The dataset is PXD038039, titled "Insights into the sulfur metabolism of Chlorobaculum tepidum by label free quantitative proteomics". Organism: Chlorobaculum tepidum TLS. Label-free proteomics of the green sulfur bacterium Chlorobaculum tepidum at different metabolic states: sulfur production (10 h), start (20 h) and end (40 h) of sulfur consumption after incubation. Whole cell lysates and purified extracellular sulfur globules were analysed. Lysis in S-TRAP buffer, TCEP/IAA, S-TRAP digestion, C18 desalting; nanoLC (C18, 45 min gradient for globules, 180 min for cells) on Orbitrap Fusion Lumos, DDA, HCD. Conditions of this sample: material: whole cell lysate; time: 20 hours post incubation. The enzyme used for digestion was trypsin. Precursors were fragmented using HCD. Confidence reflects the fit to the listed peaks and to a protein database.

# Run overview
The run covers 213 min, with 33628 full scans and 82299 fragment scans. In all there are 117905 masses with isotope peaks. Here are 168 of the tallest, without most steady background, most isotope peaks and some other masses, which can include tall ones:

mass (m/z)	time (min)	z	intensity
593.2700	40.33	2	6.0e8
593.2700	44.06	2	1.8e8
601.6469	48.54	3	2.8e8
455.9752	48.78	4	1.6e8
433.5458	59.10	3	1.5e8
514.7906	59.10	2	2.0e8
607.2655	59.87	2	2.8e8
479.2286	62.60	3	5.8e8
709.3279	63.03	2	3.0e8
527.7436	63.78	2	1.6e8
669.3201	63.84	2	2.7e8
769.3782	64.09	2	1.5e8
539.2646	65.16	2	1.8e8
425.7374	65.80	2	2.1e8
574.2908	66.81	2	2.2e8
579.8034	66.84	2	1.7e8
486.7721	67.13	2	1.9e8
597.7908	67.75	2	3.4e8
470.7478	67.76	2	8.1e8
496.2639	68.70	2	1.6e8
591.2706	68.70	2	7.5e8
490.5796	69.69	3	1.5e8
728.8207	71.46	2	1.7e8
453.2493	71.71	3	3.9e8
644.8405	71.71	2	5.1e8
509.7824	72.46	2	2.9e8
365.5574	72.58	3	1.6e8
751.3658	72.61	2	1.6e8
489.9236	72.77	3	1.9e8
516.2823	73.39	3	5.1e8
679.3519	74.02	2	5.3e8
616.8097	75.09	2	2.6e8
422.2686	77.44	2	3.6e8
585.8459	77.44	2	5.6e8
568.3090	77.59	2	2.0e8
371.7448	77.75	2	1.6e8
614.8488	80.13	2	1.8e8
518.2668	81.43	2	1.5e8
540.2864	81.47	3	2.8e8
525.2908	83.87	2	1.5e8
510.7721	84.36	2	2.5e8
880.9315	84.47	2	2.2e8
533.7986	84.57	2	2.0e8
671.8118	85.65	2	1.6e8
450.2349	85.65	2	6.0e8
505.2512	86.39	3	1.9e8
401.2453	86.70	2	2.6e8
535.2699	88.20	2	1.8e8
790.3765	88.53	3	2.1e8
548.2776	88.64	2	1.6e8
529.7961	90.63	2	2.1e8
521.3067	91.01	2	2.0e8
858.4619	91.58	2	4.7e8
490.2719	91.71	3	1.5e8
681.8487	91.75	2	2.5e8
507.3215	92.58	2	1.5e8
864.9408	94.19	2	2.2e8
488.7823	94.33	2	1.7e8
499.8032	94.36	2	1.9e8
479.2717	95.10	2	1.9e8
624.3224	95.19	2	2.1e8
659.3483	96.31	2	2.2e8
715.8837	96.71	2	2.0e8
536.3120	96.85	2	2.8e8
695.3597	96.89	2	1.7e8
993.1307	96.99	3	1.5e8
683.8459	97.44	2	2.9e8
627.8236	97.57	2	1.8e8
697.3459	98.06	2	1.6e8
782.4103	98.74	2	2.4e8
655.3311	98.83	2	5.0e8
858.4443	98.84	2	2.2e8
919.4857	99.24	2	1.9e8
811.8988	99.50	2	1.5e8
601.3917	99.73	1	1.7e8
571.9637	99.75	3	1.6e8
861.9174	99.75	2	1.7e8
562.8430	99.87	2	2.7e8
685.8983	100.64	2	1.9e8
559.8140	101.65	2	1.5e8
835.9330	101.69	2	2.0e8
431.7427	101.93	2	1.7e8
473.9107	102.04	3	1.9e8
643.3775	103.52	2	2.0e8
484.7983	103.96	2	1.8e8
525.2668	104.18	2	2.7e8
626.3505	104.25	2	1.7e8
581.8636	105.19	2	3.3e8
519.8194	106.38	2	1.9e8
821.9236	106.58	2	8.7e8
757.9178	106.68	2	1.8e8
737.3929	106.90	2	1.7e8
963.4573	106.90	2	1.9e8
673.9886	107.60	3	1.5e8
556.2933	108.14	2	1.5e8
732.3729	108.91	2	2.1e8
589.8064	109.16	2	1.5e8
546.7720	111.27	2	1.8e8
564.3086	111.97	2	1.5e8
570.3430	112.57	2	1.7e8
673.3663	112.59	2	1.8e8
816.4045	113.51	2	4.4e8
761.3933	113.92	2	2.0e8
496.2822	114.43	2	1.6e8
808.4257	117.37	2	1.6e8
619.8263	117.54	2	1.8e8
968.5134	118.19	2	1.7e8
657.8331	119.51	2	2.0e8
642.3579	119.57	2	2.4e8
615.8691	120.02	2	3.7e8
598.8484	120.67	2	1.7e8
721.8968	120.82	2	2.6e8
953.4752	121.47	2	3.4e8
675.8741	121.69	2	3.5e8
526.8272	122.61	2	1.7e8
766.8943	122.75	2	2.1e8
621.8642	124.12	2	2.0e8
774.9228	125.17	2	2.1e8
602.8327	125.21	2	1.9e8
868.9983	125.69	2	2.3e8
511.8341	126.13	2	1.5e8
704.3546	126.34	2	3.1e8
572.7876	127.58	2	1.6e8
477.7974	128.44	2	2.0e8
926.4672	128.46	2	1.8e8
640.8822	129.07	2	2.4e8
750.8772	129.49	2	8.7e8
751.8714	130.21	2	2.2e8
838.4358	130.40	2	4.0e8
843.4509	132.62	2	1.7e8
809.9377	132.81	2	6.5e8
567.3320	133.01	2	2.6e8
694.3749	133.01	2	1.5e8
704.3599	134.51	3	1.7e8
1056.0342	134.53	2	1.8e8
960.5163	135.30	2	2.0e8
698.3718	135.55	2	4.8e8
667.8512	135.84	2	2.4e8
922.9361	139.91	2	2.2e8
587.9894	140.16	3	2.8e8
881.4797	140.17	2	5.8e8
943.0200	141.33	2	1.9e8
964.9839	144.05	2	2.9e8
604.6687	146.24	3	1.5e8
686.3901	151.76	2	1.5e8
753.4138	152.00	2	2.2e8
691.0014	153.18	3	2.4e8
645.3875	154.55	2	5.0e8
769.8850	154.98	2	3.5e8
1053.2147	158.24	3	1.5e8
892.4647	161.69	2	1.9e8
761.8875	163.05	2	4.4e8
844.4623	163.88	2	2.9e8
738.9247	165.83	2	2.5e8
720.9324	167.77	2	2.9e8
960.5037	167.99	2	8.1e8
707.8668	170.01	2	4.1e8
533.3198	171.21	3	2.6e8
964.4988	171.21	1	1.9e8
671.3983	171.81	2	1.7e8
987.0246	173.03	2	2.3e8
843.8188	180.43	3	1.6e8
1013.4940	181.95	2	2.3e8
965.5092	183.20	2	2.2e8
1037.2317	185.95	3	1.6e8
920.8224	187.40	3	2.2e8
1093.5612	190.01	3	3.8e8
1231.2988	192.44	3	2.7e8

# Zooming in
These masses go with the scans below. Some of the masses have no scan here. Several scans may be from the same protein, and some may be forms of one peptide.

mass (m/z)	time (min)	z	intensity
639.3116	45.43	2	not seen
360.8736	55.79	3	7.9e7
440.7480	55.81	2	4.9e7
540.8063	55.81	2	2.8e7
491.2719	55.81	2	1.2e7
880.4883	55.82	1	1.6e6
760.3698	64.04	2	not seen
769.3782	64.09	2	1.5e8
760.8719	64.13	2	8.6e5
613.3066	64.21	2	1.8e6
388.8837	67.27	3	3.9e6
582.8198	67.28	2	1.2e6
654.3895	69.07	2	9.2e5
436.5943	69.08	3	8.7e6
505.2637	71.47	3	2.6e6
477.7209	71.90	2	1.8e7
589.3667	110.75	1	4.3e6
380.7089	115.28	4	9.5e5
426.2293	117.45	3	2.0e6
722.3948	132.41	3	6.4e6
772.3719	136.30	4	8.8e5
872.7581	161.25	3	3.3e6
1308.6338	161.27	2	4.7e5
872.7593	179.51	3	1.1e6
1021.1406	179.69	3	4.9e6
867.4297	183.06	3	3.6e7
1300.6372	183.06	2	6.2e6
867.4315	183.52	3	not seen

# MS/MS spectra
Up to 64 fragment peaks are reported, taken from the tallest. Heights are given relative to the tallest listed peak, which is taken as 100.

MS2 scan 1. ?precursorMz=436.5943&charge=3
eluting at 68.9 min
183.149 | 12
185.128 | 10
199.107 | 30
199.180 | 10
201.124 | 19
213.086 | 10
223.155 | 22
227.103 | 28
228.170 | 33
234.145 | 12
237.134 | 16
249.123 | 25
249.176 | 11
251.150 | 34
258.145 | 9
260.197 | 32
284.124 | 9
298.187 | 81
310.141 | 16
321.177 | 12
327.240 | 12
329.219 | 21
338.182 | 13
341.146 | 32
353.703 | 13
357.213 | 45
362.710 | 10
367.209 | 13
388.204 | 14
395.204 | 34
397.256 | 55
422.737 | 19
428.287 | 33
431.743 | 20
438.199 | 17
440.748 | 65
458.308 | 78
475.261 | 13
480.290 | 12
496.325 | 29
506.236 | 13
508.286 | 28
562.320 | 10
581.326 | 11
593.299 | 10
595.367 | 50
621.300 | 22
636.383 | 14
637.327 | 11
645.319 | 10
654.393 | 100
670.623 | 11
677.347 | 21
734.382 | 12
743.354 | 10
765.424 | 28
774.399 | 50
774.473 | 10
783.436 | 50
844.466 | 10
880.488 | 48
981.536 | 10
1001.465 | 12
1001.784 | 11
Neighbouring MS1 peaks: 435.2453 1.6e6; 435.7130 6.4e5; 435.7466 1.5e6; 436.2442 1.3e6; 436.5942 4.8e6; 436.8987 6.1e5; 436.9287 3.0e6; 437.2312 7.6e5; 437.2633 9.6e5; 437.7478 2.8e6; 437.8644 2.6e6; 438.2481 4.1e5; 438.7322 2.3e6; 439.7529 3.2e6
What each peak is: 228.170 b2 | 258.145 internal-GTV | 260.197 y2 | 284.124 internal-PEG | 327.240 b3 | 329.219 internal-KVT | 338.182 internal-TVH | 395.204 internal-GTVH | 397.256 y3 | 428.287 b4 | 431.743 y8-H2O++ | 440.748 y8++ | 496.325 y4 | 621.300 internal-PEGTVH | 765.424 y7-H2O | 783.436 y7 | 880.488 y8 | 981.536 y9
Sequence: VKVTPEGTVHIK [99%]
Source protein: Small ribosomal subunit protein uS11 (rpsK, Q8KAJ6)

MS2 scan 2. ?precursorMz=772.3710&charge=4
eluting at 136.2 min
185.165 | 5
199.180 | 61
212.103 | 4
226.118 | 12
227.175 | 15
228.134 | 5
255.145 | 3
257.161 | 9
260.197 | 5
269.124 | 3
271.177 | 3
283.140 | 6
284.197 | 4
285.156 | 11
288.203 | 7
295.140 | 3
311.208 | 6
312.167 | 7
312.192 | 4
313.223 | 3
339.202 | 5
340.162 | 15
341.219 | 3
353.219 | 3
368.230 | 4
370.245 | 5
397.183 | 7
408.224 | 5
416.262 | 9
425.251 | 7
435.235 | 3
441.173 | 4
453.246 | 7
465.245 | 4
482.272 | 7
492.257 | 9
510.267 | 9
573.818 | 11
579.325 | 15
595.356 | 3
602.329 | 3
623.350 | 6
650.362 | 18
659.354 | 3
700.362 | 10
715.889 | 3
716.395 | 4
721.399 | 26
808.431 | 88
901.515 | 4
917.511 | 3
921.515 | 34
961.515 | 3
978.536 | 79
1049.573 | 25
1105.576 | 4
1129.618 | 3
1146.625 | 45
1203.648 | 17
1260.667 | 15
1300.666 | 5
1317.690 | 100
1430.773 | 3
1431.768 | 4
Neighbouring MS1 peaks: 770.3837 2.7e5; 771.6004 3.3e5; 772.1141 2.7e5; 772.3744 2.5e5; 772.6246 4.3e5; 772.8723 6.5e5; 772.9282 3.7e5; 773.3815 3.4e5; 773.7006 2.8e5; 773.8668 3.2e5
What each peak is: -
Sequence: no reliable match

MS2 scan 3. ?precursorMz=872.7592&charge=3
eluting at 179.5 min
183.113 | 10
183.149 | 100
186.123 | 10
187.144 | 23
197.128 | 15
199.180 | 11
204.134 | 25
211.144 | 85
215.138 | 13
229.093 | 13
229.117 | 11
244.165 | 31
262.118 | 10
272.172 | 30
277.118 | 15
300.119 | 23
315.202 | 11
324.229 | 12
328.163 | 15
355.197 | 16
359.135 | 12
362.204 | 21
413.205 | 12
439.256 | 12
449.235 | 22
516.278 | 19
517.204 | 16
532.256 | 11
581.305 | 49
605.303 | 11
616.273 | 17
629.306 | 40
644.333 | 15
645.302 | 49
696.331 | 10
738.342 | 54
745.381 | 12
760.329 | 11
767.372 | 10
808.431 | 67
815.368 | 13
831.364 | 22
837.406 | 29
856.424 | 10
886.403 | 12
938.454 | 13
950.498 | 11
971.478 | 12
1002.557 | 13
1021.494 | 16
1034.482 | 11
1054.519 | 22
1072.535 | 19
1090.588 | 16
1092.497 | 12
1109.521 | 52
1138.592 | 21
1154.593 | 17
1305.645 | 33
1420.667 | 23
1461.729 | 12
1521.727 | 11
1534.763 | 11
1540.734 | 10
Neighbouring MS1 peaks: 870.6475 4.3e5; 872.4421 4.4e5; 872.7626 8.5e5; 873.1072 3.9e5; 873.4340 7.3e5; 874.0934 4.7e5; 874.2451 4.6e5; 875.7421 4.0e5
What each peak is: 186.123 y2-H2O | 204.134 y2 | 328.163 internal-NNV | 362.204 y4 | 449.235 y5 | 517.204 b5-NH3 | 616.273 b6-NH3 | 738.342 y7 | 837.406 y8 | 938.454 y9 | 1034.482 y10-H2O | 1092.497 y11-NH3 | 1109.521 y11 | 1305.645 y13-H2O | 1420.667 y14-H2O | 1521.727 y15-H2O
Sequence: ASFNNVMVTITDTLGNTVSW(ox)SSAGK [40%]
Source protein: Small ribosomal subunit protein uS11 (rpsK, Q8KAJ6), if the peptide is right

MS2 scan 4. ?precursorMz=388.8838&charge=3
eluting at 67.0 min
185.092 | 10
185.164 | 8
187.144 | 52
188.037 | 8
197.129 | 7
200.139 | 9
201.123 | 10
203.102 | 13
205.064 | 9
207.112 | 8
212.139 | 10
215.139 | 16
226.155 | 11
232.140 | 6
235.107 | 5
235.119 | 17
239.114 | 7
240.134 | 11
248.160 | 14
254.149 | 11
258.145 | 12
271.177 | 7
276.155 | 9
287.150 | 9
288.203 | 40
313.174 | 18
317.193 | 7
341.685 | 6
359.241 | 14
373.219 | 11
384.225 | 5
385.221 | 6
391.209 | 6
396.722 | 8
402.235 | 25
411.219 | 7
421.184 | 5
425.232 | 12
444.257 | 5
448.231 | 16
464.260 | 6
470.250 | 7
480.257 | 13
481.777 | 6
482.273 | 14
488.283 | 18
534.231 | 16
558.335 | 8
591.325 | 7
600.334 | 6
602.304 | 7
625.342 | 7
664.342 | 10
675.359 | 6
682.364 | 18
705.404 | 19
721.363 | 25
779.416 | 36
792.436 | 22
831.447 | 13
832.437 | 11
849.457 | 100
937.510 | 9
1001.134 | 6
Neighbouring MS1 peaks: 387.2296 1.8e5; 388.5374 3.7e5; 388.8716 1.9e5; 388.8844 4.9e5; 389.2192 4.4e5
What each peak is: 185.092 b2-H2O | 203.102 b2 | 240.134 internal-LGS-H2O | 248.160 y2 | 258.145 internal-LGS | 384.225 y4-H2O | 391.209 internal-SFR | 396.722 y7++ | 402.235 y4 | 425.232 y8++ | 448.231 internal-GSFR | 481.777 y9++ | 558.335 y5 | 705.404 y6 | 792.436 y7 | 831.447 y8-H2O | 832.437 y8-NH3 | 849.457 y8
Sequence: TTLGSFRPGTK [99%]
Source protein: Riboflavin synthase (ribE, Q8KED3)

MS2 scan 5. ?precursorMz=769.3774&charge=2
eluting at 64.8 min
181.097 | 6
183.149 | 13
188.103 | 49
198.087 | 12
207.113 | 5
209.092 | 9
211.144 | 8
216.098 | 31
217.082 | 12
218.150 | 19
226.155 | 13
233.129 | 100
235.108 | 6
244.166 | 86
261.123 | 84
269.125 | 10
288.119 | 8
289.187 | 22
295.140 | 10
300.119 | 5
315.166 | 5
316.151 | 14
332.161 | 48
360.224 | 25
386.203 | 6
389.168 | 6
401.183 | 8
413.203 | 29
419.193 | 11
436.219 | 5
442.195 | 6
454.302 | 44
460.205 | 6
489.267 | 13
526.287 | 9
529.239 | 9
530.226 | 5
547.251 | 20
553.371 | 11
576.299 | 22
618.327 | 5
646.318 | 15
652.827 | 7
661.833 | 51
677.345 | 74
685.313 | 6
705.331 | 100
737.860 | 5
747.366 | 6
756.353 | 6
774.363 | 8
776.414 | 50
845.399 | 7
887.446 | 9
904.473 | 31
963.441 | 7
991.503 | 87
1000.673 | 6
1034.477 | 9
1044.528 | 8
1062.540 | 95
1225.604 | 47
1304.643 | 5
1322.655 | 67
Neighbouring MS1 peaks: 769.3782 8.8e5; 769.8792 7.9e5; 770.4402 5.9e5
What each peak is: 188.103 a2 | 198.087 b2-H2O | 207.113 internal-YA-CO | 216.098 b2 | 217.082 internal-SE | 218.150 y2 | 233.129 internal-PY-CO | 235.108 internal-YA | 261.123 internal-PY | 288.119 internal-SEA | 289.187 y3 | 295.140 b3-H2O | 315.166 internal-SQV | 332.161 internal-PYA | 360.224 y4 | 386.203 internal-ASQV | 389.168 internal-TSEA | 419.193 internal-PYAS | 489.267 y5 | 529.239 b5-H2O | 530.226 b5-NH3 | 547.251 b5 | 576.299 y6 | 646.318 internal-PYASQV | 652.827 y13-H2O++ | 661.833 y13++ | 677.345 y7 | 776.414 y8 | 887.446 y9-NH3 | 904.473 y9 | 991.503 y10 | 1044.528 y11-H2O | 1062.540 y11 | 1225.604 y12 | 1304.643 y13-H2O | 1322.655 y13
Sequence: NTPYASQVTSEAAAK [99%]
Source protein: Small ribosomal subunit protein uS11 (rpsK, Q8KAJ6)

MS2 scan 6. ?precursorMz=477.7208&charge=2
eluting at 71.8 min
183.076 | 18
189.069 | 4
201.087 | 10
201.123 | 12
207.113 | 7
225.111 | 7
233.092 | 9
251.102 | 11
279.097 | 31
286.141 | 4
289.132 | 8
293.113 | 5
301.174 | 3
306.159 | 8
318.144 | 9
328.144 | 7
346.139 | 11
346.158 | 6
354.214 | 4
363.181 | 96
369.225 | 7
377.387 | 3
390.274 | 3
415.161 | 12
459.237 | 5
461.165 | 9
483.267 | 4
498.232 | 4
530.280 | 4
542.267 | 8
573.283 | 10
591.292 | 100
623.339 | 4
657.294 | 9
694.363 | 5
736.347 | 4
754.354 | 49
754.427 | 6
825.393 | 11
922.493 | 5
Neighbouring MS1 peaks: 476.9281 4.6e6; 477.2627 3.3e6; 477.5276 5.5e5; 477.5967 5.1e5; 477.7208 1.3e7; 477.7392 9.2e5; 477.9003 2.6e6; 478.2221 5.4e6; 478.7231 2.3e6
What each peak is: 183.076 b2-H2O | 189.069 internal-GM | 201.087 b2 | 251.102 internal-YD-CO | 279.097 internal-YD | 286.141 internal-DLG | 289.132 y2-NH3 | 306.159 y2 | 346.139 b3-H2O | 346.158 y3-NH3 | 363.181 y3 | 459.237 y4-NH3 | 461.165 b4-H2O | 573.283 y5-H2O | 591.292 y5 | 736.347 y6-H2O | 754.354 y6 | 825.393 y7
Sequence: EAYDLGMR [99%]
Source protein: Small ribosomal subunit protein uS11 (rpsK, Q8KAJ6)

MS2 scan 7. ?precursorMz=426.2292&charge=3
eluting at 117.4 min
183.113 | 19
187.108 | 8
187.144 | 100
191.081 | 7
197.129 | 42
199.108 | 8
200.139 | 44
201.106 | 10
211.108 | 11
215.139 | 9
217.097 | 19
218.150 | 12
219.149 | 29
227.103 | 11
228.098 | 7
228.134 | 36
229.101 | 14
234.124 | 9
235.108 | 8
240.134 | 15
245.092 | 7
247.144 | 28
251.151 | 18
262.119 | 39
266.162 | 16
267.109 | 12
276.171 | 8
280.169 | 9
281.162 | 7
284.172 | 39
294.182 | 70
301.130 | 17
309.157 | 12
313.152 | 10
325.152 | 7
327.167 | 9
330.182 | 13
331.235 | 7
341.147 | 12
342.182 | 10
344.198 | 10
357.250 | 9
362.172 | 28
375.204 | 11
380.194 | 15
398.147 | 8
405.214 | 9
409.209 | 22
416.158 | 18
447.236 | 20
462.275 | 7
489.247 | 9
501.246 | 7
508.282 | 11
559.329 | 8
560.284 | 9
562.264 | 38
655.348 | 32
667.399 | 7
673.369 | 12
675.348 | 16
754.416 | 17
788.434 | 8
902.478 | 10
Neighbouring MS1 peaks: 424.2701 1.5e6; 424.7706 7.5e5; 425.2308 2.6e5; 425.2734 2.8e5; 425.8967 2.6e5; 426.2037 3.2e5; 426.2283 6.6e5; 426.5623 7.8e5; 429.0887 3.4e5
What each peak is: 234.124 a2 | 245.092 b2-NH3 | 262.119 b2 | 266.162 y2-H2O | 284.172 y2 | 375.204 b3 | 447.236 y3 | 489.247 b4 | 508.282 y8++ | 562.264 y4 | 675.348 y5 | 788.434 y6 | 902.478 y7
Sequence: FNINLIDYHK [99%]
Source protein: CDP-diacylglycerol--serine O-phosphatidyltransferase (pssA, Q8KCS3)
Probable co-eluting peptide: KFEIEAPMIAK (3+), giving 218.150 y2 | 276.171 b2 | 331.235 y3 | 405.214 b3 | 462.275 y4 | 559.329 y5

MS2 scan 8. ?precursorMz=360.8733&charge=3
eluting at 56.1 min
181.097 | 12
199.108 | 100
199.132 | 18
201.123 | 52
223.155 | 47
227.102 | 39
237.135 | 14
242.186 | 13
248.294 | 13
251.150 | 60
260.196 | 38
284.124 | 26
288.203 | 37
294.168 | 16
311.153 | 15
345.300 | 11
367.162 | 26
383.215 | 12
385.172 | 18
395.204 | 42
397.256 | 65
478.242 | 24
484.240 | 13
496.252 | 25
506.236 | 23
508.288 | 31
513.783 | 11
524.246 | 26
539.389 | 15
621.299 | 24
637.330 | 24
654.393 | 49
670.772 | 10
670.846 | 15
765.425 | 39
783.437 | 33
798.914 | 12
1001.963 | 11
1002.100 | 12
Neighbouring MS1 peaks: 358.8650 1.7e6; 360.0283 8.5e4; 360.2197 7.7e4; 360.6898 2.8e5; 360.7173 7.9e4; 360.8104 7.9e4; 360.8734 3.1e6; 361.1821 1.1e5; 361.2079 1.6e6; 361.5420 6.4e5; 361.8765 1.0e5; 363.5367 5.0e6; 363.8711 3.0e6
Relative to scan 1, the neutral mass is about 227.16 Da lighter. Shared peaks include that scan's y2, y3 and y7. Moved by the same mass: scan 1's b4 to 201.123 (b2 here).
What each peak is: 199.132 y3++ | 201.123 b2 | 242.186 y2-H2O | 260.196 y2 | 284.124 internal-PEG | 294.168 y8+++ | 383.215 y7-H2O++ | 385.172 internal-TPEG | 395.204 internal-GTVH | 397.256 y3 | 484.240 b5 | 621.299 internal-PEGTVH | 654.393 y6 | 765.425 y7-H2O | 783.437 y7
Sequence: VTPEGTVHIK [98%]
Source protein: Small ribosomal subunit protein uS11 (rpsK, Q8KAJ6)

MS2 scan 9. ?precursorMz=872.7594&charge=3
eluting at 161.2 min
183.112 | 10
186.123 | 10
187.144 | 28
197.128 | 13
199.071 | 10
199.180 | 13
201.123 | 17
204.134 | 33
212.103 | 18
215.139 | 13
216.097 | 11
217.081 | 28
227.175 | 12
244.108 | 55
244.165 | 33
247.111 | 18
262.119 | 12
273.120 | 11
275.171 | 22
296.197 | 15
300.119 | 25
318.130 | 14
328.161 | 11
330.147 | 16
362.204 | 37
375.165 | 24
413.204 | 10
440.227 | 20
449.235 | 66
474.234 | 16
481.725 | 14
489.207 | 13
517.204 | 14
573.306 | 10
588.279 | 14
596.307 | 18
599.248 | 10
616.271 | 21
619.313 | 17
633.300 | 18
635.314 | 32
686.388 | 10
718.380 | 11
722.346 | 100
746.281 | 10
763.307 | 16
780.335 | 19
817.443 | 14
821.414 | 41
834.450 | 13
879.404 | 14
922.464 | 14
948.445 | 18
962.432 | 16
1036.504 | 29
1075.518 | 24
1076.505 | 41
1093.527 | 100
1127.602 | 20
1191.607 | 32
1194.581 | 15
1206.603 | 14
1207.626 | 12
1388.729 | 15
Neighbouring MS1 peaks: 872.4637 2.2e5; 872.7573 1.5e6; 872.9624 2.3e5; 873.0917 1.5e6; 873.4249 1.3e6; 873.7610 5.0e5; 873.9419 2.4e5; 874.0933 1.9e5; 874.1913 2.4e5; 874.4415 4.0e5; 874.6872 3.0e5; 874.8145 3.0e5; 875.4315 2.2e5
What each peak is: 183.112 internal-VT-H2O | 186.123 y2-H2O | 187.144 internal-TI-CO | 197.128 internal-TI-H2O | 199.071 internal-TD-H2O | 201.123 internal-VT | 204.134 y2 | 215.139 internal-TI | 216.097 internal-NT | 217.081 internal-TD | 247.111 internal-VM(ox) | 262.119 internal-FN | 273.120 internal-GNT | 275.171 y3 | 300.119 internal-TDT-H2O | 318.130 internal-TDT | 328.161 internal-NNV | 362.204 y4 | 449.235 y5 | 474.234 internal-TVSW | 517.204 b5-NH3 | 616.271 b6-NH3 | 633.300 b6 | 635.314 y6 | 722.346 y7 | 763.307 b7-NH3 | 780.335 b7 | 821.414 y8 | 879.404 b8 | 922.464 y9 | 962.432 b9-H2O | 1036.504 y10 | 1075.518 b10-H2O | 1076.505 b10-NH3 | 1093.527 b10 | 1194.581 b11 | 1206.603 y12
Sequence: ASFNNVM(ox)VTITDTLGNTVSWSSAGK [99%]
Source protein: Small ribosomal subunit protein uS11 (rpsK, Q8KAJ6)

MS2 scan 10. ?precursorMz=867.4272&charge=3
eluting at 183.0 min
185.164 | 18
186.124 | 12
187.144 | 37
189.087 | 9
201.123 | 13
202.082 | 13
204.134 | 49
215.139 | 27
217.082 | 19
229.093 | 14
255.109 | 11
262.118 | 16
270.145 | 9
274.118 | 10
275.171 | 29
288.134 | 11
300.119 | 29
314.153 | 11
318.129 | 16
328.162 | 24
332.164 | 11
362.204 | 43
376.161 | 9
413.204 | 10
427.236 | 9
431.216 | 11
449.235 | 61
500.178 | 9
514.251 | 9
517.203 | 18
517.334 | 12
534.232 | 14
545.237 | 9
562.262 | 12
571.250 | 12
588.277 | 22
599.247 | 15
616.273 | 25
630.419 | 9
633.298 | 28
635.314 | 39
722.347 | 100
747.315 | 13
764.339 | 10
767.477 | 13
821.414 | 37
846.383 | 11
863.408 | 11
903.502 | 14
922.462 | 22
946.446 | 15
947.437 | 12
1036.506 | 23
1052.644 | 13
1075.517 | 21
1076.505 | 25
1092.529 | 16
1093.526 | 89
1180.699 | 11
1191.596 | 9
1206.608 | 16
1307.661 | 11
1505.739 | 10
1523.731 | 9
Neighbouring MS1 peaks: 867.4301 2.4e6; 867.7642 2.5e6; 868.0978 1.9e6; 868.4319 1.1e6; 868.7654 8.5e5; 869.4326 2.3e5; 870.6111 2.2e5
Against scan 9, the neutral mass is about 16.00 Da lighter. Recurring here: that scan's y4, y5, y6, y7, y8, y9, y10 and y12. Shifted by that mass: that scan's b7 to 764.339, b8 to 863.408.
What each peak is: 186.124 y2-H2O | 187.144 internal-TI-CO | 189.087 internal-TD-CO | 201.123 internal-VT | 204.134 y2 | 215.139 internal-TI | 217.082 internal-TD | 229.093 internal-NN | 262.118 internal-FN | 274.118 internal-SW | 275.171 y3 | 288.134 b3-H2O | 300.119 internal-TDT-H2O | 314.153 internal-MVT-H2O | 318.129 internal-TDT | 328.162 internal-NNV | 332.164 internal-MVT | 362.204 y4 | 376.161 internal-FNN | 431.216 internal-TITD | 449.235 y5 | 517.203 b5-NH3 | 534.232 b5 | 616.273 b6-NH3 | 633.298 b6 | 635.314 y6 | 722.347 y7 | 747.315 b7-NH3 | 764.339 b7 | 821.414 y8 | 846.383 b8-NH3 | 863.408 b8 | 922.462 y9 | 946.446 b9-H2O | 947.437 b9-NH3 | 1036.506 y10 | 1075.517 y11-H2O | 1076.505 y11-NH3 | 1093.526 y11 | 1206.608 y12 | 1307.661 y13 | 1523.731 y15
Sequence: ASFNNVMVTITDTLGNTVSWSSAGK [99%]
Source protein: Small ribosomal subunit protein uS11 (rpsK, Q8KAJ6)

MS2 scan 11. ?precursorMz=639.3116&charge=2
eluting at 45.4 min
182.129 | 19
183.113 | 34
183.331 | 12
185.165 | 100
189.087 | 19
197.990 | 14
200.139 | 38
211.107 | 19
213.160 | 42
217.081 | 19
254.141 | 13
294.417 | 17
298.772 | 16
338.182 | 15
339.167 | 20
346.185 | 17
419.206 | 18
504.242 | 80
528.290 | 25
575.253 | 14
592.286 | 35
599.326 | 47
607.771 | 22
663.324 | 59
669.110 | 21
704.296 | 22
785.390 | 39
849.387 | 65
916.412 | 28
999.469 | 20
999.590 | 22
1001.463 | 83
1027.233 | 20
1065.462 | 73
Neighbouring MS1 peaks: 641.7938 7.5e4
What each peak is: 185.165 a2 | 213.160 b2 | 528.290 y6-CH4SO | 592.286 y6 | 599.326 y7-CH4SO | 663.324 y7 | 785.390 y9-CH4SO | 849.387 y9 | 1001.463 y11-CH4SO | 1065.462 y11
Sequence: LVSEGEAGGGM(ox)VR [90%]
Source protein: Nucleoid-associated protein CT0805 (CT0805, Q8KE85)

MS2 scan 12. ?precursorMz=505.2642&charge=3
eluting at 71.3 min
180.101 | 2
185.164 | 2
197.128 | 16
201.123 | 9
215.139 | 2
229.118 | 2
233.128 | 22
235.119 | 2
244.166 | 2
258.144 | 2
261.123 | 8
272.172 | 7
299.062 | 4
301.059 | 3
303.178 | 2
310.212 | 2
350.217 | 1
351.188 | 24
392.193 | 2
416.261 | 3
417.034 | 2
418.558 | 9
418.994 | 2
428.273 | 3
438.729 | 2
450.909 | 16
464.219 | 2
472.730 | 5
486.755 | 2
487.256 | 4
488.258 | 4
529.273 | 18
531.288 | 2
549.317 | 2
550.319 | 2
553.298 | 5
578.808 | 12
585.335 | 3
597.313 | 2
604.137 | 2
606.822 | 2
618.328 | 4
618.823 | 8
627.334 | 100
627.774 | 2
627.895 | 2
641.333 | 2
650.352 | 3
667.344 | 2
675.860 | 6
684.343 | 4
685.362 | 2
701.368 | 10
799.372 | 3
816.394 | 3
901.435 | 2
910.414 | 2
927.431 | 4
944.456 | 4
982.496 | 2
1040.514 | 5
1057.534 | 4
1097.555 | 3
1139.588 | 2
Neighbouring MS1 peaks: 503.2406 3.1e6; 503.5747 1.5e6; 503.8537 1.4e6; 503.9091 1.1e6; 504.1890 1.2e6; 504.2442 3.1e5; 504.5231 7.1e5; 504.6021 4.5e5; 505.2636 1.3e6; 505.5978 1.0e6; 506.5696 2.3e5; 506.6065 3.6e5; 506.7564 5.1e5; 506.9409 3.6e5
What each peak is: 197.128 internal-PV | 233.128 a2 | 261.123 b2 | 272.172 y2 | 310.212 internal-PVL | 351.188 y6++ | 418.558 y11+++ | 428.273 y3 | 450.909 y12+++ | 464.219 y8-NH3++ | 472.730 y8++ | 529.273 y9++ | 553.298 internal-PVLQD | 578.808 y10++ | 597.313 y5-NH3 | 618.328 y11-H2O++ | 618.823 y11-NH3++ | 627.334 y11++ | 650.352 internal-PPVLQD | 667.344 y12-NH3++ | 675.860 y12++ | 684.343 y6-NH3 | 701.368 y6 | 799.372 y7-NH3 | 816.394 y7 | 927.431 y8-NH3 | 944.456 y8 | 1040.514 y9-NH3 | 1057.534 y9 | 1139.588 y10-NH3
Sequence: YPPVLQDSGERPR [99%]
Source protein: CDP-diacylglycerol--serine O-phosphatidyltransferase (pssA, Q8KCS3)

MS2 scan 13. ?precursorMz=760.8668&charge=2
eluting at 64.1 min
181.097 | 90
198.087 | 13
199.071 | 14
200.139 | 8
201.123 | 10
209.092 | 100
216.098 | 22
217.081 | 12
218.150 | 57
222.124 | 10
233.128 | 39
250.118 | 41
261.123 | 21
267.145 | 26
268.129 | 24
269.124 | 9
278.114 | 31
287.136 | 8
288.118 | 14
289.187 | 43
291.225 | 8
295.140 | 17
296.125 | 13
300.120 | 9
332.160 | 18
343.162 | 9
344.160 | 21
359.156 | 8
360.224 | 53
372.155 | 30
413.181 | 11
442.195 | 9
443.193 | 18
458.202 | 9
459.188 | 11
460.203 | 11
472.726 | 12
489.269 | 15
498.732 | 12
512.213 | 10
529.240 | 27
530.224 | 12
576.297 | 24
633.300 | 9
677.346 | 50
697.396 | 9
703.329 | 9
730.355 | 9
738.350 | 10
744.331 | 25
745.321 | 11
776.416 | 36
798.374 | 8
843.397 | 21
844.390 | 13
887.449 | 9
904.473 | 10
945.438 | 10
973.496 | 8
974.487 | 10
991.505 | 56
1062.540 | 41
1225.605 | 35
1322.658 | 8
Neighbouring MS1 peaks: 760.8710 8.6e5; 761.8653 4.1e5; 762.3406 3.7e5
Compared with scan 5, the neutral mass is about 17.02 Da lighter. Recurring here: scan 5's y6, y7, y8, y9, y10, y11, y12 and y13. Shifted by that mass: scan 5's b2 to 199.071, b5 to 530.224.
What each peak is: 198.087 internal-SQ-H2O | 199.071 b2 | 200.139 y2-H2O | 201.123 y2-NH3 | 216.098 internal-SQ | 217.081 internal-SE | 218.150 y2 | 233.128 internal-PY-CO | 261.123 internal-PY | 268.129 a3 | 269.124 internal-ASQ-H2O | 278.114 b3-H2O | 287.136 internal-ASQ | 288.118 internal-SEA | 289.187 y3 | 296.125 b3 | 332.160 internal-PYA | 343.162 internal-EAAA | 359.156 internal-SEAA | 360.224 y4 | 459.188 b4 | 489.269 y5 | 512.213 b5-H2O | 530.224 b5 | 576.297 y6 | 677.346 y7 | 745.321 b7 | 776.416 y8 | 844.390 b8 | 887.449 y9-NH3 | 904.473 y9 | 945.438 b9 | 973.496 y10-H2O | 974.487 y10-NH3 | 991.505 y10 | 1062.540 y11 | 1225.605 y12 | 1322.658 y13
Sequence: N(-nh3)TPYASQVTSEAAAK [60%]
Source protein: Small ribosomal subunit protein uS11 (rpsK, Q8KAJ6), if the peptide is right

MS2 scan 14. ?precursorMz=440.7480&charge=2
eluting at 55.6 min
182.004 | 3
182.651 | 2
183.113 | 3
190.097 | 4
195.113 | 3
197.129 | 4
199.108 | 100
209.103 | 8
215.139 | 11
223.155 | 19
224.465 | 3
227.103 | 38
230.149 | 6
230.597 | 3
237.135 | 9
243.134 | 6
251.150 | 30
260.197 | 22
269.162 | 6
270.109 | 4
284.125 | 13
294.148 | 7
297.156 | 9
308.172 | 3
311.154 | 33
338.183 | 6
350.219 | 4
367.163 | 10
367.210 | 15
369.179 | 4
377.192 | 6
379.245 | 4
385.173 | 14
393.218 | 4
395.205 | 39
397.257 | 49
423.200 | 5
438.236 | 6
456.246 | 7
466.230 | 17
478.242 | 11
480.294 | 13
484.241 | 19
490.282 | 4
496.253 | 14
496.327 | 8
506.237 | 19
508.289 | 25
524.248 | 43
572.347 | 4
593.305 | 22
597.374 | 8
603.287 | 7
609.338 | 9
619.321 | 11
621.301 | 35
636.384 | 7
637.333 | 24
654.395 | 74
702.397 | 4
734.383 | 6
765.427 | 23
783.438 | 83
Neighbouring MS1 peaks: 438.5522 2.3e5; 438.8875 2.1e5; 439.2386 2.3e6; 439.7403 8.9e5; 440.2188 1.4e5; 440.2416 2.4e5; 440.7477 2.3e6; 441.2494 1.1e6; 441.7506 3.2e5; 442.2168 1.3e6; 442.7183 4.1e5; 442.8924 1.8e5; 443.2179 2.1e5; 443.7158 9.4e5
Compared with scan 8, this peptide measures about 200.12 Da lighter. The two peak together, so the shorter may have broken off the longer in the ion source. Recurring here: scan 8's y2, y3, y6 and y7. Moved by the same mass: scan 8's b5 to 284.125 (b3 here).
What each peak is: 199.108 a2 | 223.155 internal-HI-CO | 227.103 b2 | 237.135 internal-VH | 251.150 internal-HI | 260.197 y2 | 284.125 b3 | 311.154 b6++ | 338.183 internal-TVH | 350.219 internal-VHI | 367.163 b4-H2O | 379.245 y3-H2O | 385.173 b4 | 395.205 internal-GTVH | 397.257 y3 | 456.246 a5 | 466.230 b5-H2O | 484.241 b5 | 496.327 y4 | 593.305 a6 | 597.374 y5 | 603.287 b6-H2O | 621.301 b6 | 636.384 y6-H2O | 654.395 y6 | 734.383 b7 | 765.427 y7-H2O | 783.438 y7
Sequence: PEGTVHIK [99%]
Source protein: Small ribosomal subunit protein uS11 (rpsK, Q8KAJ6)

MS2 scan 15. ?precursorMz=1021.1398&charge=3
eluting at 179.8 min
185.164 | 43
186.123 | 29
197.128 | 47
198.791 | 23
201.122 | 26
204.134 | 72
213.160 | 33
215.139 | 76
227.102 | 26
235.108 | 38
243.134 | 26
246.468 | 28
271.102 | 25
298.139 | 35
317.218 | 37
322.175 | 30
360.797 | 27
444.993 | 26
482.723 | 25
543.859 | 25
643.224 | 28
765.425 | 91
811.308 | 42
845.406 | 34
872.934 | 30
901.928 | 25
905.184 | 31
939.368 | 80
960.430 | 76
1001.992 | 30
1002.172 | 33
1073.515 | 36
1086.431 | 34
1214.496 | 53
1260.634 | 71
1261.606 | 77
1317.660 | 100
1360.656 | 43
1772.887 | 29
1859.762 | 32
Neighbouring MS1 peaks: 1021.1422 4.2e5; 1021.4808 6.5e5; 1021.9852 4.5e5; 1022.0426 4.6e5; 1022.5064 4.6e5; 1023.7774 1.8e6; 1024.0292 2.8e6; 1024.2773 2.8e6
What each peak is: -
Sequence: unknown
Part of the spectrum fits: EIPAPEADDDAGFQMLVTSLDYSDYIGK (3+), giving 204.134 y2 | 243.134 b2 | 317.218 y3 | 845.406 y7 | 960.430 y8 | 1073.515 y9 | 1360.656 y12

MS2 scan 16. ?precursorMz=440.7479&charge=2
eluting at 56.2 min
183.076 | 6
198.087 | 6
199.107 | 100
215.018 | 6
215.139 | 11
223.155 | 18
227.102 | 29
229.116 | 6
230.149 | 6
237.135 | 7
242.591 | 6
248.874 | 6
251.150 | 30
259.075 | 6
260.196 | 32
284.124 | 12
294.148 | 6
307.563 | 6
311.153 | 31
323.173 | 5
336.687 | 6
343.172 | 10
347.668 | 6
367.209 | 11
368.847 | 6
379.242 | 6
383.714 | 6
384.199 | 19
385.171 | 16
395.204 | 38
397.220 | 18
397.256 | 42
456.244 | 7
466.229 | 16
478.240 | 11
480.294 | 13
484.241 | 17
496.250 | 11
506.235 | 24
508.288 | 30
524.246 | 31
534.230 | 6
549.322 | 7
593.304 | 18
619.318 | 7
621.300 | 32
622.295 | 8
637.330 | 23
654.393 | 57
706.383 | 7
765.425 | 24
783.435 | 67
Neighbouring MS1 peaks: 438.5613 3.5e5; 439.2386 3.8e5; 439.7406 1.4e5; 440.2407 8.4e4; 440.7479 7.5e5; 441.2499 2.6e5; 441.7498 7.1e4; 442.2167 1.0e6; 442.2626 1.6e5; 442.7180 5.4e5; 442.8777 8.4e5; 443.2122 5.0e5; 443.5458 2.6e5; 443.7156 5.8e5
Same precursor as scan 14. Shared peaks include scan 14's b4, b5, b6, b6++, y2, y3, y6 and y7.
What each peak is: 199.107 a2 | 223.155 internal-HI-CO | 227.102 b2 | 237.135 internal-VH | 251.150 internal-HI | 260.196 y2 | 284.124 b3 | 311.153 b6++ | 379.242 y3-H2O | 385.171 b4 | 395.204 internal-GTVH | 397.256 y3 | 456.244 a5 | 466.229 b5-H2O | 484.241 b5 | 593.304 a6 | 621.300 b6 | 654.393 y6 | 765.425 y7-H2O | 783.435 y7
Sequence: PEGTVHIK [99%]
Source protein: Small ribosomal subunit protein uS11 (rpsK, Q8KAJ6)

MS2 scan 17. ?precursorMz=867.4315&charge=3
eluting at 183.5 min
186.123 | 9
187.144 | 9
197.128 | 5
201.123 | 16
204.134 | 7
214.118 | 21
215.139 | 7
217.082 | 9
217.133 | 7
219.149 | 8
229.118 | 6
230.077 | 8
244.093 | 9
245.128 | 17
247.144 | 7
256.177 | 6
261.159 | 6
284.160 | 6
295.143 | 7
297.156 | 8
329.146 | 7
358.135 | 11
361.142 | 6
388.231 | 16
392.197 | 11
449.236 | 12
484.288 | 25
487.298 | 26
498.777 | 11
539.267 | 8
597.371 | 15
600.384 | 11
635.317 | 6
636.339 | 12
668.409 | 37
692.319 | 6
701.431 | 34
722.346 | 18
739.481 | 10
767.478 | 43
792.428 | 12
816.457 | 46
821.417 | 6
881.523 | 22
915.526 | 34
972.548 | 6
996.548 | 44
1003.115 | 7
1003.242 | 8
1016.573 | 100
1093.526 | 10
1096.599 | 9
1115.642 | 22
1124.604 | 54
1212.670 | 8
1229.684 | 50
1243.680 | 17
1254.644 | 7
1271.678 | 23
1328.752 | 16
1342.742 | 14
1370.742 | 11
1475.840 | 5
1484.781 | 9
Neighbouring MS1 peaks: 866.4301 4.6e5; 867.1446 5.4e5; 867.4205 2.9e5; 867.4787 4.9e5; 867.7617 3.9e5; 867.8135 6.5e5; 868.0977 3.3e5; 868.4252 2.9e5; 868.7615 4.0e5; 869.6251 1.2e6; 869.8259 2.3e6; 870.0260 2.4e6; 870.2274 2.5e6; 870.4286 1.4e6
Same precursor as scan 10. Recurring here: scan 10's y2, y5, y6, y7, y8 and y11.
What each peak is: 186.123 y2-H2O | 204.134 y2 | 449.236 y5 | 635.317 y6 | 722.346 y7 | 821.417 y8 | 1093.526 y11
Sequence: ASFNNVMVTITDTLGNTVSWSSAGK [90%]
Source protein: Small ribosomal subunit protein uS11 (rpsK, Q8KAJ6)
Probable co-eluting peptide: VRLDIAVNDQFVNVTVDTIVAAAR (3+), giving 256.177 b2 | 388.231 y4 | 484.288 b4 | 487.298 y5 | 597.371 b5 | 600.384 y6 | 668.409 b6 | 701.431 y7 | 767.478 b7 | 816.457 y8 | 881.523 b8 | 915.526 y9 | 996.548 b9 | 1016.573 y10 | 1115.642 y11 | 1124.604 b10 | 1229.684 y12 | 1271.678 b11 | 1328.752 y13 | 1370.742 b12 | 1484.781 b13

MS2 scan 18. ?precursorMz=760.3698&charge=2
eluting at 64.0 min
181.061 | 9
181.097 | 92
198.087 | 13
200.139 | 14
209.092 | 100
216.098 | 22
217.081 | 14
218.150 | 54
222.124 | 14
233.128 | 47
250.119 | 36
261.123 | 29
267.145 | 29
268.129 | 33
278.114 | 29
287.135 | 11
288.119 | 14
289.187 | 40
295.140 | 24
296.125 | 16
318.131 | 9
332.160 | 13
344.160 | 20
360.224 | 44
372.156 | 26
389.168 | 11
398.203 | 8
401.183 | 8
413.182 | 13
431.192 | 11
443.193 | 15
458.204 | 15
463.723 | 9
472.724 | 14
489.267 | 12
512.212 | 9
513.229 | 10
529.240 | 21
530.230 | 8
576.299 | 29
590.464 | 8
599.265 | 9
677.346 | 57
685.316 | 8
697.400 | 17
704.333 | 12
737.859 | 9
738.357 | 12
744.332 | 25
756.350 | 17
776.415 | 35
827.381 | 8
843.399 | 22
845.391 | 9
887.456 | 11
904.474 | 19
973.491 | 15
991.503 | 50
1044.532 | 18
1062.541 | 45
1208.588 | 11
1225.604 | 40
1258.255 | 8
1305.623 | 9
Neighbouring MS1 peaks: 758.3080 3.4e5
Against scan 5, the neutral mass is about 18.02 Da lighter. Shared peaks include that scan's y5, y6, y7, y8, y9, y10, y11 and y12. Shifted by that mass: scan 5's b2 to 198.087, b5 to 529.240.
What each peak is: 181.061 b2-NH3 | 181.097 internal-T(-h2o)P | 198.087 b2 | 200.139 y2-H2O | 216.098 internal-SQ | 217.081 internal-SE | 218.150 y2 | 233.128 internal-PY-CO | 261.123 internal-PY | 267.145 a3 | 278.114 b3-NH3 | 287.135 internal-ASQ | 288.119 internal-SEA | 289.187 y3 | 295.140 b3 | 318.131 internal-TSE | 332.160 internal-PYA | 344.160 internal-T(-h2o)PY | 360.224 y4 | 389.168 internal-TSEA | 458.204 b4 | 489.267 y5 | 512.212 b5-NH3 | 529.240 b5 | 576.299 y6 | 677.346 y7 | 744.332 b7 | 776.415 y8 | 843.399 b8 | 904.474 y9 | 973.491 y10-H2O | 991.503 y10 | 1044.532 y11-H2O | 1062.541 y11 | 1208.588 y12-NH3 | 1225.604 y12 | 1305.623 y13-NH3
Sequence: NT(-h2o)PYASQVTSEAAAK [80%]
Source protein: Small ribosomal subunit protein uS11 (rpsK, Q8KAJ6), if the peptide is right

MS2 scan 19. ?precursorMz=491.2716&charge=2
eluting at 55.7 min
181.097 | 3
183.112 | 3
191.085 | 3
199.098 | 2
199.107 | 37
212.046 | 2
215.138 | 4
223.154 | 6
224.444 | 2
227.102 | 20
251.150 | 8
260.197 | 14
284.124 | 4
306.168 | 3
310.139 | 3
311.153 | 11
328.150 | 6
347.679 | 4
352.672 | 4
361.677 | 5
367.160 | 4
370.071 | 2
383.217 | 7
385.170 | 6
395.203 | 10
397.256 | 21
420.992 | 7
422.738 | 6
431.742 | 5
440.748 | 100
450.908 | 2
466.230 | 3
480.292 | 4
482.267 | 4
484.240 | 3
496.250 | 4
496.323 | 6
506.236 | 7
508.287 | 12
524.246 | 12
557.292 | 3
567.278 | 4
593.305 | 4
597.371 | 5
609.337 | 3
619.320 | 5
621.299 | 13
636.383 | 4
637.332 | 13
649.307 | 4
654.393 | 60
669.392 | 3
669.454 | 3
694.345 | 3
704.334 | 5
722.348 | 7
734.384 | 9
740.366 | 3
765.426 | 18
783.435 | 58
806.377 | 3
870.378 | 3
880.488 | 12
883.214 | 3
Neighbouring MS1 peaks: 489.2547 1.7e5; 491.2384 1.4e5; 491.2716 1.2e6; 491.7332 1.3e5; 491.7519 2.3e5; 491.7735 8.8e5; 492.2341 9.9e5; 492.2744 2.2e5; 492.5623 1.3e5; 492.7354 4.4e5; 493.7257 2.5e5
Compared with scan 8, this peptide measures about 99.07 Da lighter. The two peak together, so the shorter may have broken off the longer in the ion source. The peaks in common include that scan's y2, y3, y6 and y7. Moved by the same mass: scan 8's b5 to 385.170 (b4 here).
What each peak is: 181.097 b2-H2O | 199.107 b2 | 223.154 internal-HI-CO | 227.102 internal-PE | 251.150 internal-HI | 260.197 y2 | 284.124 internal-PEG | 310.139 b3-H2O | 328.150 b3 | 352.672 b7-H2O++ | 361.677 b7++ | 367.160 b4-H2O | 383.217 y7-H2O++ | 385.170 b4 | 395.203 internal-GTVH | 397.256 y3 | 431.742 y8-H2O++ | 440.748 y8++ | 482.267 p-H2O++ | 484.240 internal-PEGTV | 496.323 y4 | 567.278 b6-H2O | 597.371 y5 | 621.299 internal-PEGTVH | 636.383 y6-H2O | 654.393 y6 | 704.334 b7-H2O | 722.348 b7 | 765.426 y7-H2O | 783.435 y7 | 880.488 y8
Sequence: TPEGTVHIK [99%]
Source protein: Small ribosomal subunit protein uS11 (rpsK, Q8KAJ6)

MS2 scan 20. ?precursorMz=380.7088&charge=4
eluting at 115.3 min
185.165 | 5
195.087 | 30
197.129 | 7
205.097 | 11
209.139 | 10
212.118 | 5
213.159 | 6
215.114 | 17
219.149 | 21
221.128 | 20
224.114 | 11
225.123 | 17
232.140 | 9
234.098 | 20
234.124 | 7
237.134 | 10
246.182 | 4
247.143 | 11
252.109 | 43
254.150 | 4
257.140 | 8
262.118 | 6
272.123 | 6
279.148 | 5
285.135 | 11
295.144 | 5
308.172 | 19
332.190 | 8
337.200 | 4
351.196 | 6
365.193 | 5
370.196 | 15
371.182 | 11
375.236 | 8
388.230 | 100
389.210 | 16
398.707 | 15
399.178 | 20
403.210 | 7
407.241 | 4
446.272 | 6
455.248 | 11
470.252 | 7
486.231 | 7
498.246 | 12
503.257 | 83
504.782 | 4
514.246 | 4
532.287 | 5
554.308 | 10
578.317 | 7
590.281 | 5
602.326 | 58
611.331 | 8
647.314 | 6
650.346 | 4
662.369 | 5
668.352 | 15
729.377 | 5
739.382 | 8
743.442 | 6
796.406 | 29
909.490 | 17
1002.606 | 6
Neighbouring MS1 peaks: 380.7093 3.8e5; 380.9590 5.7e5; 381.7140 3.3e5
What each peak is: 185.165 internal-VL-CO | 195.087 internal-GH | 209.139 internal-HV-CO | 213.159 internal-VL | 215.114 y2-NH3 | 219.149 internal-FV-CO | 232.140 y2 | 237.134 internal-HV | 247.143 internal-FV | 252.109 internal-GGH | 257.140 internal-HF-CO | 272.123 internal-VDG | 285.135 internal-HF | 308.172 internal-LGH | 337.200 a4 | 365.193 b4 | 370.196 y7++ | 388.230 y4 | 398.707 y8++ | 399.178 internal-GGHF | 407.241 internal-VLGH | 455.248 y9++ | 486.231 y5-NH3 | 503.257 y5 | 504.782 y10++ | 578.317 y11++ | 602.326 y6 | 611.331 b6 | 739.382 y7 | 796.406 y8 | 909.490 y9
Sequence: LGGHFVLGHVDGVGR [99%]
Source protein: Riboflavin synthase (ribE, Q8KED3)

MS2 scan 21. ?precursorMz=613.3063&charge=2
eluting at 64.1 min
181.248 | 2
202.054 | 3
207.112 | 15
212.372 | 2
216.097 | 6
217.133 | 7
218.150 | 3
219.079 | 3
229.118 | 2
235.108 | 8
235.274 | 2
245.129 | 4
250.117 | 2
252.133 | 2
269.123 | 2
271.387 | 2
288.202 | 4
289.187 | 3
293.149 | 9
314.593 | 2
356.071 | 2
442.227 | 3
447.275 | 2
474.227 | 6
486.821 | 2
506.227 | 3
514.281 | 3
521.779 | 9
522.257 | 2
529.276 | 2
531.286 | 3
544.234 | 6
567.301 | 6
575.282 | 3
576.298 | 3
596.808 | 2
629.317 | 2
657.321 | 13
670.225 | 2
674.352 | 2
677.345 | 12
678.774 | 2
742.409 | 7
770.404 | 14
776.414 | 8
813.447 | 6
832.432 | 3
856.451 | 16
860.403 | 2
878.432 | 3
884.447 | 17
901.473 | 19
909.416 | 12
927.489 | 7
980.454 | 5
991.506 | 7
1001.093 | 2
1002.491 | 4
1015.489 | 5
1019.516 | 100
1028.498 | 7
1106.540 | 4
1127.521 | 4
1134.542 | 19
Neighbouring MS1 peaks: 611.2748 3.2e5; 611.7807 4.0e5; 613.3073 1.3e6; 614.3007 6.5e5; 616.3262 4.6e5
Relative to scan 5, the neutral mass is about 312.14 Da lighter. Recurring here: that scan's y2, y3, y6, y7, y8 and y10. Moved by the same mass: scan 5's b5 to 235.108 (b2 here).
What each peak is: 207.112 a2 | 218.150 y2 | 235.108 b2 | 289.187 y3 | 576.298 y6 | 677.345 y7 | 776.414 y8 | 991.506 y10
Sequence: YASQVTSEAAAK [90%]
Source protein: Small ribosomal subunit protein uS11 (rpsK, Q8KAJ6)

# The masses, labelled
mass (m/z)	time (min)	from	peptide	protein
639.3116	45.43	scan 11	LVSEGEAGGGM(ox)VR	CT0805
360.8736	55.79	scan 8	VTPEGTVHIK	rpsK
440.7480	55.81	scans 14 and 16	PEGTVHIK	rpsK
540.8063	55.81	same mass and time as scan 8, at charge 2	VTPEGTVHIK	rpsK
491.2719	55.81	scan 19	TPEGTVHIK	rpsK
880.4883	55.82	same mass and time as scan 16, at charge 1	PEGTVHIK	rpsK
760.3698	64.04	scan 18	NT(-h2o)PYASQVTSEAAAK (uncertain)	rpsK, if the peptide is right
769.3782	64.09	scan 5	NTPYASQVTSEAAAK	rpsK
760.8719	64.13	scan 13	N(-nh3)TPYASQVTSEAAAK (uncertain)	rpsK, if the peptide is right
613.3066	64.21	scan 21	YASQVTSEAAAK	rpsK
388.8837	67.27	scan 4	TTLGSFRPGTK	ribE
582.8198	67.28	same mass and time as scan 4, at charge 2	TTLGSFRPGTK	ribE
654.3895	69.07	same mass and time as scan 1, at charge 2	VKVTPEGTVHIK	rpsK
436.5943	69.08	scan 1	VKVTPEGTVHIK	rpsK
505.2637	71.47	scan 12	YPPVLQDSGERPR	pssA
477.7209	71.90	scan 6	EAYDLGMR	rpsK
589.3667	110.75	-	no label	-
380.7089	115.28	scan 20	LGGHFVLGHVDGVGR	ribE
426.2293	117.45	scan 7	FNINLIDYHK	pssA
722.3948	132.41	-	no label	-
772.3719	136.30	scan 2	no label	-
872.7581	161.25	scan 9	ASFNNVM(ox)VTITDTLGNTVSWSSAGK	rpsK
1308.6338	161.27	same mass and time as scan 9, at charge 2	ASFNNVM(ox)VTITDTLGNTVSWSSAGK	rpsK
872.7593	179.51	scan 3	ASFNNVMVTITDTLGNTVSW(ox)SSAGK (only a guess)	rpsK, if the peptide is right
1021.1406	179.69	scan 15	no label	-
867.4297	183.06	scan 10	ASFNNVMVTITDTLGNTVSWSSAGK	rpsK
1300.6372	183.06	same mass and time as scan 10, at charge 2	ASFNNVMVTITDTLGNTVSWSSAGK	rpsK
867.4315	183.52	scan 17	ASFNNVMVTITDTLGNTVSWSSAGK	rpsK

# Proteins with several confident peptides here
- Scans 1, 5, 6, 8, 9, 10, 14, 16, 17, 19 and 21: 8 peptides of Small ribosomal subunit protein uS11 (rpsK, Q8KAJ6). These scans cover residues 11-47 and 56-78 of its 127 residues. Scans 3, 13 and 18 may belong here too.
- Scans 4 and 20: 2 peptides of Riboflavin synthase (ribE, Q8KED3). These scans cover residues 72-82 and 95-109 of its 219 residues.
- Scans 7 and 12: 2 peptides of CDP-diacylglycerol--serine O-phosphatidyltransferase (pssA, Q8KCS3). These scans cover residues 13-25 and 142-151 of its 266 residues.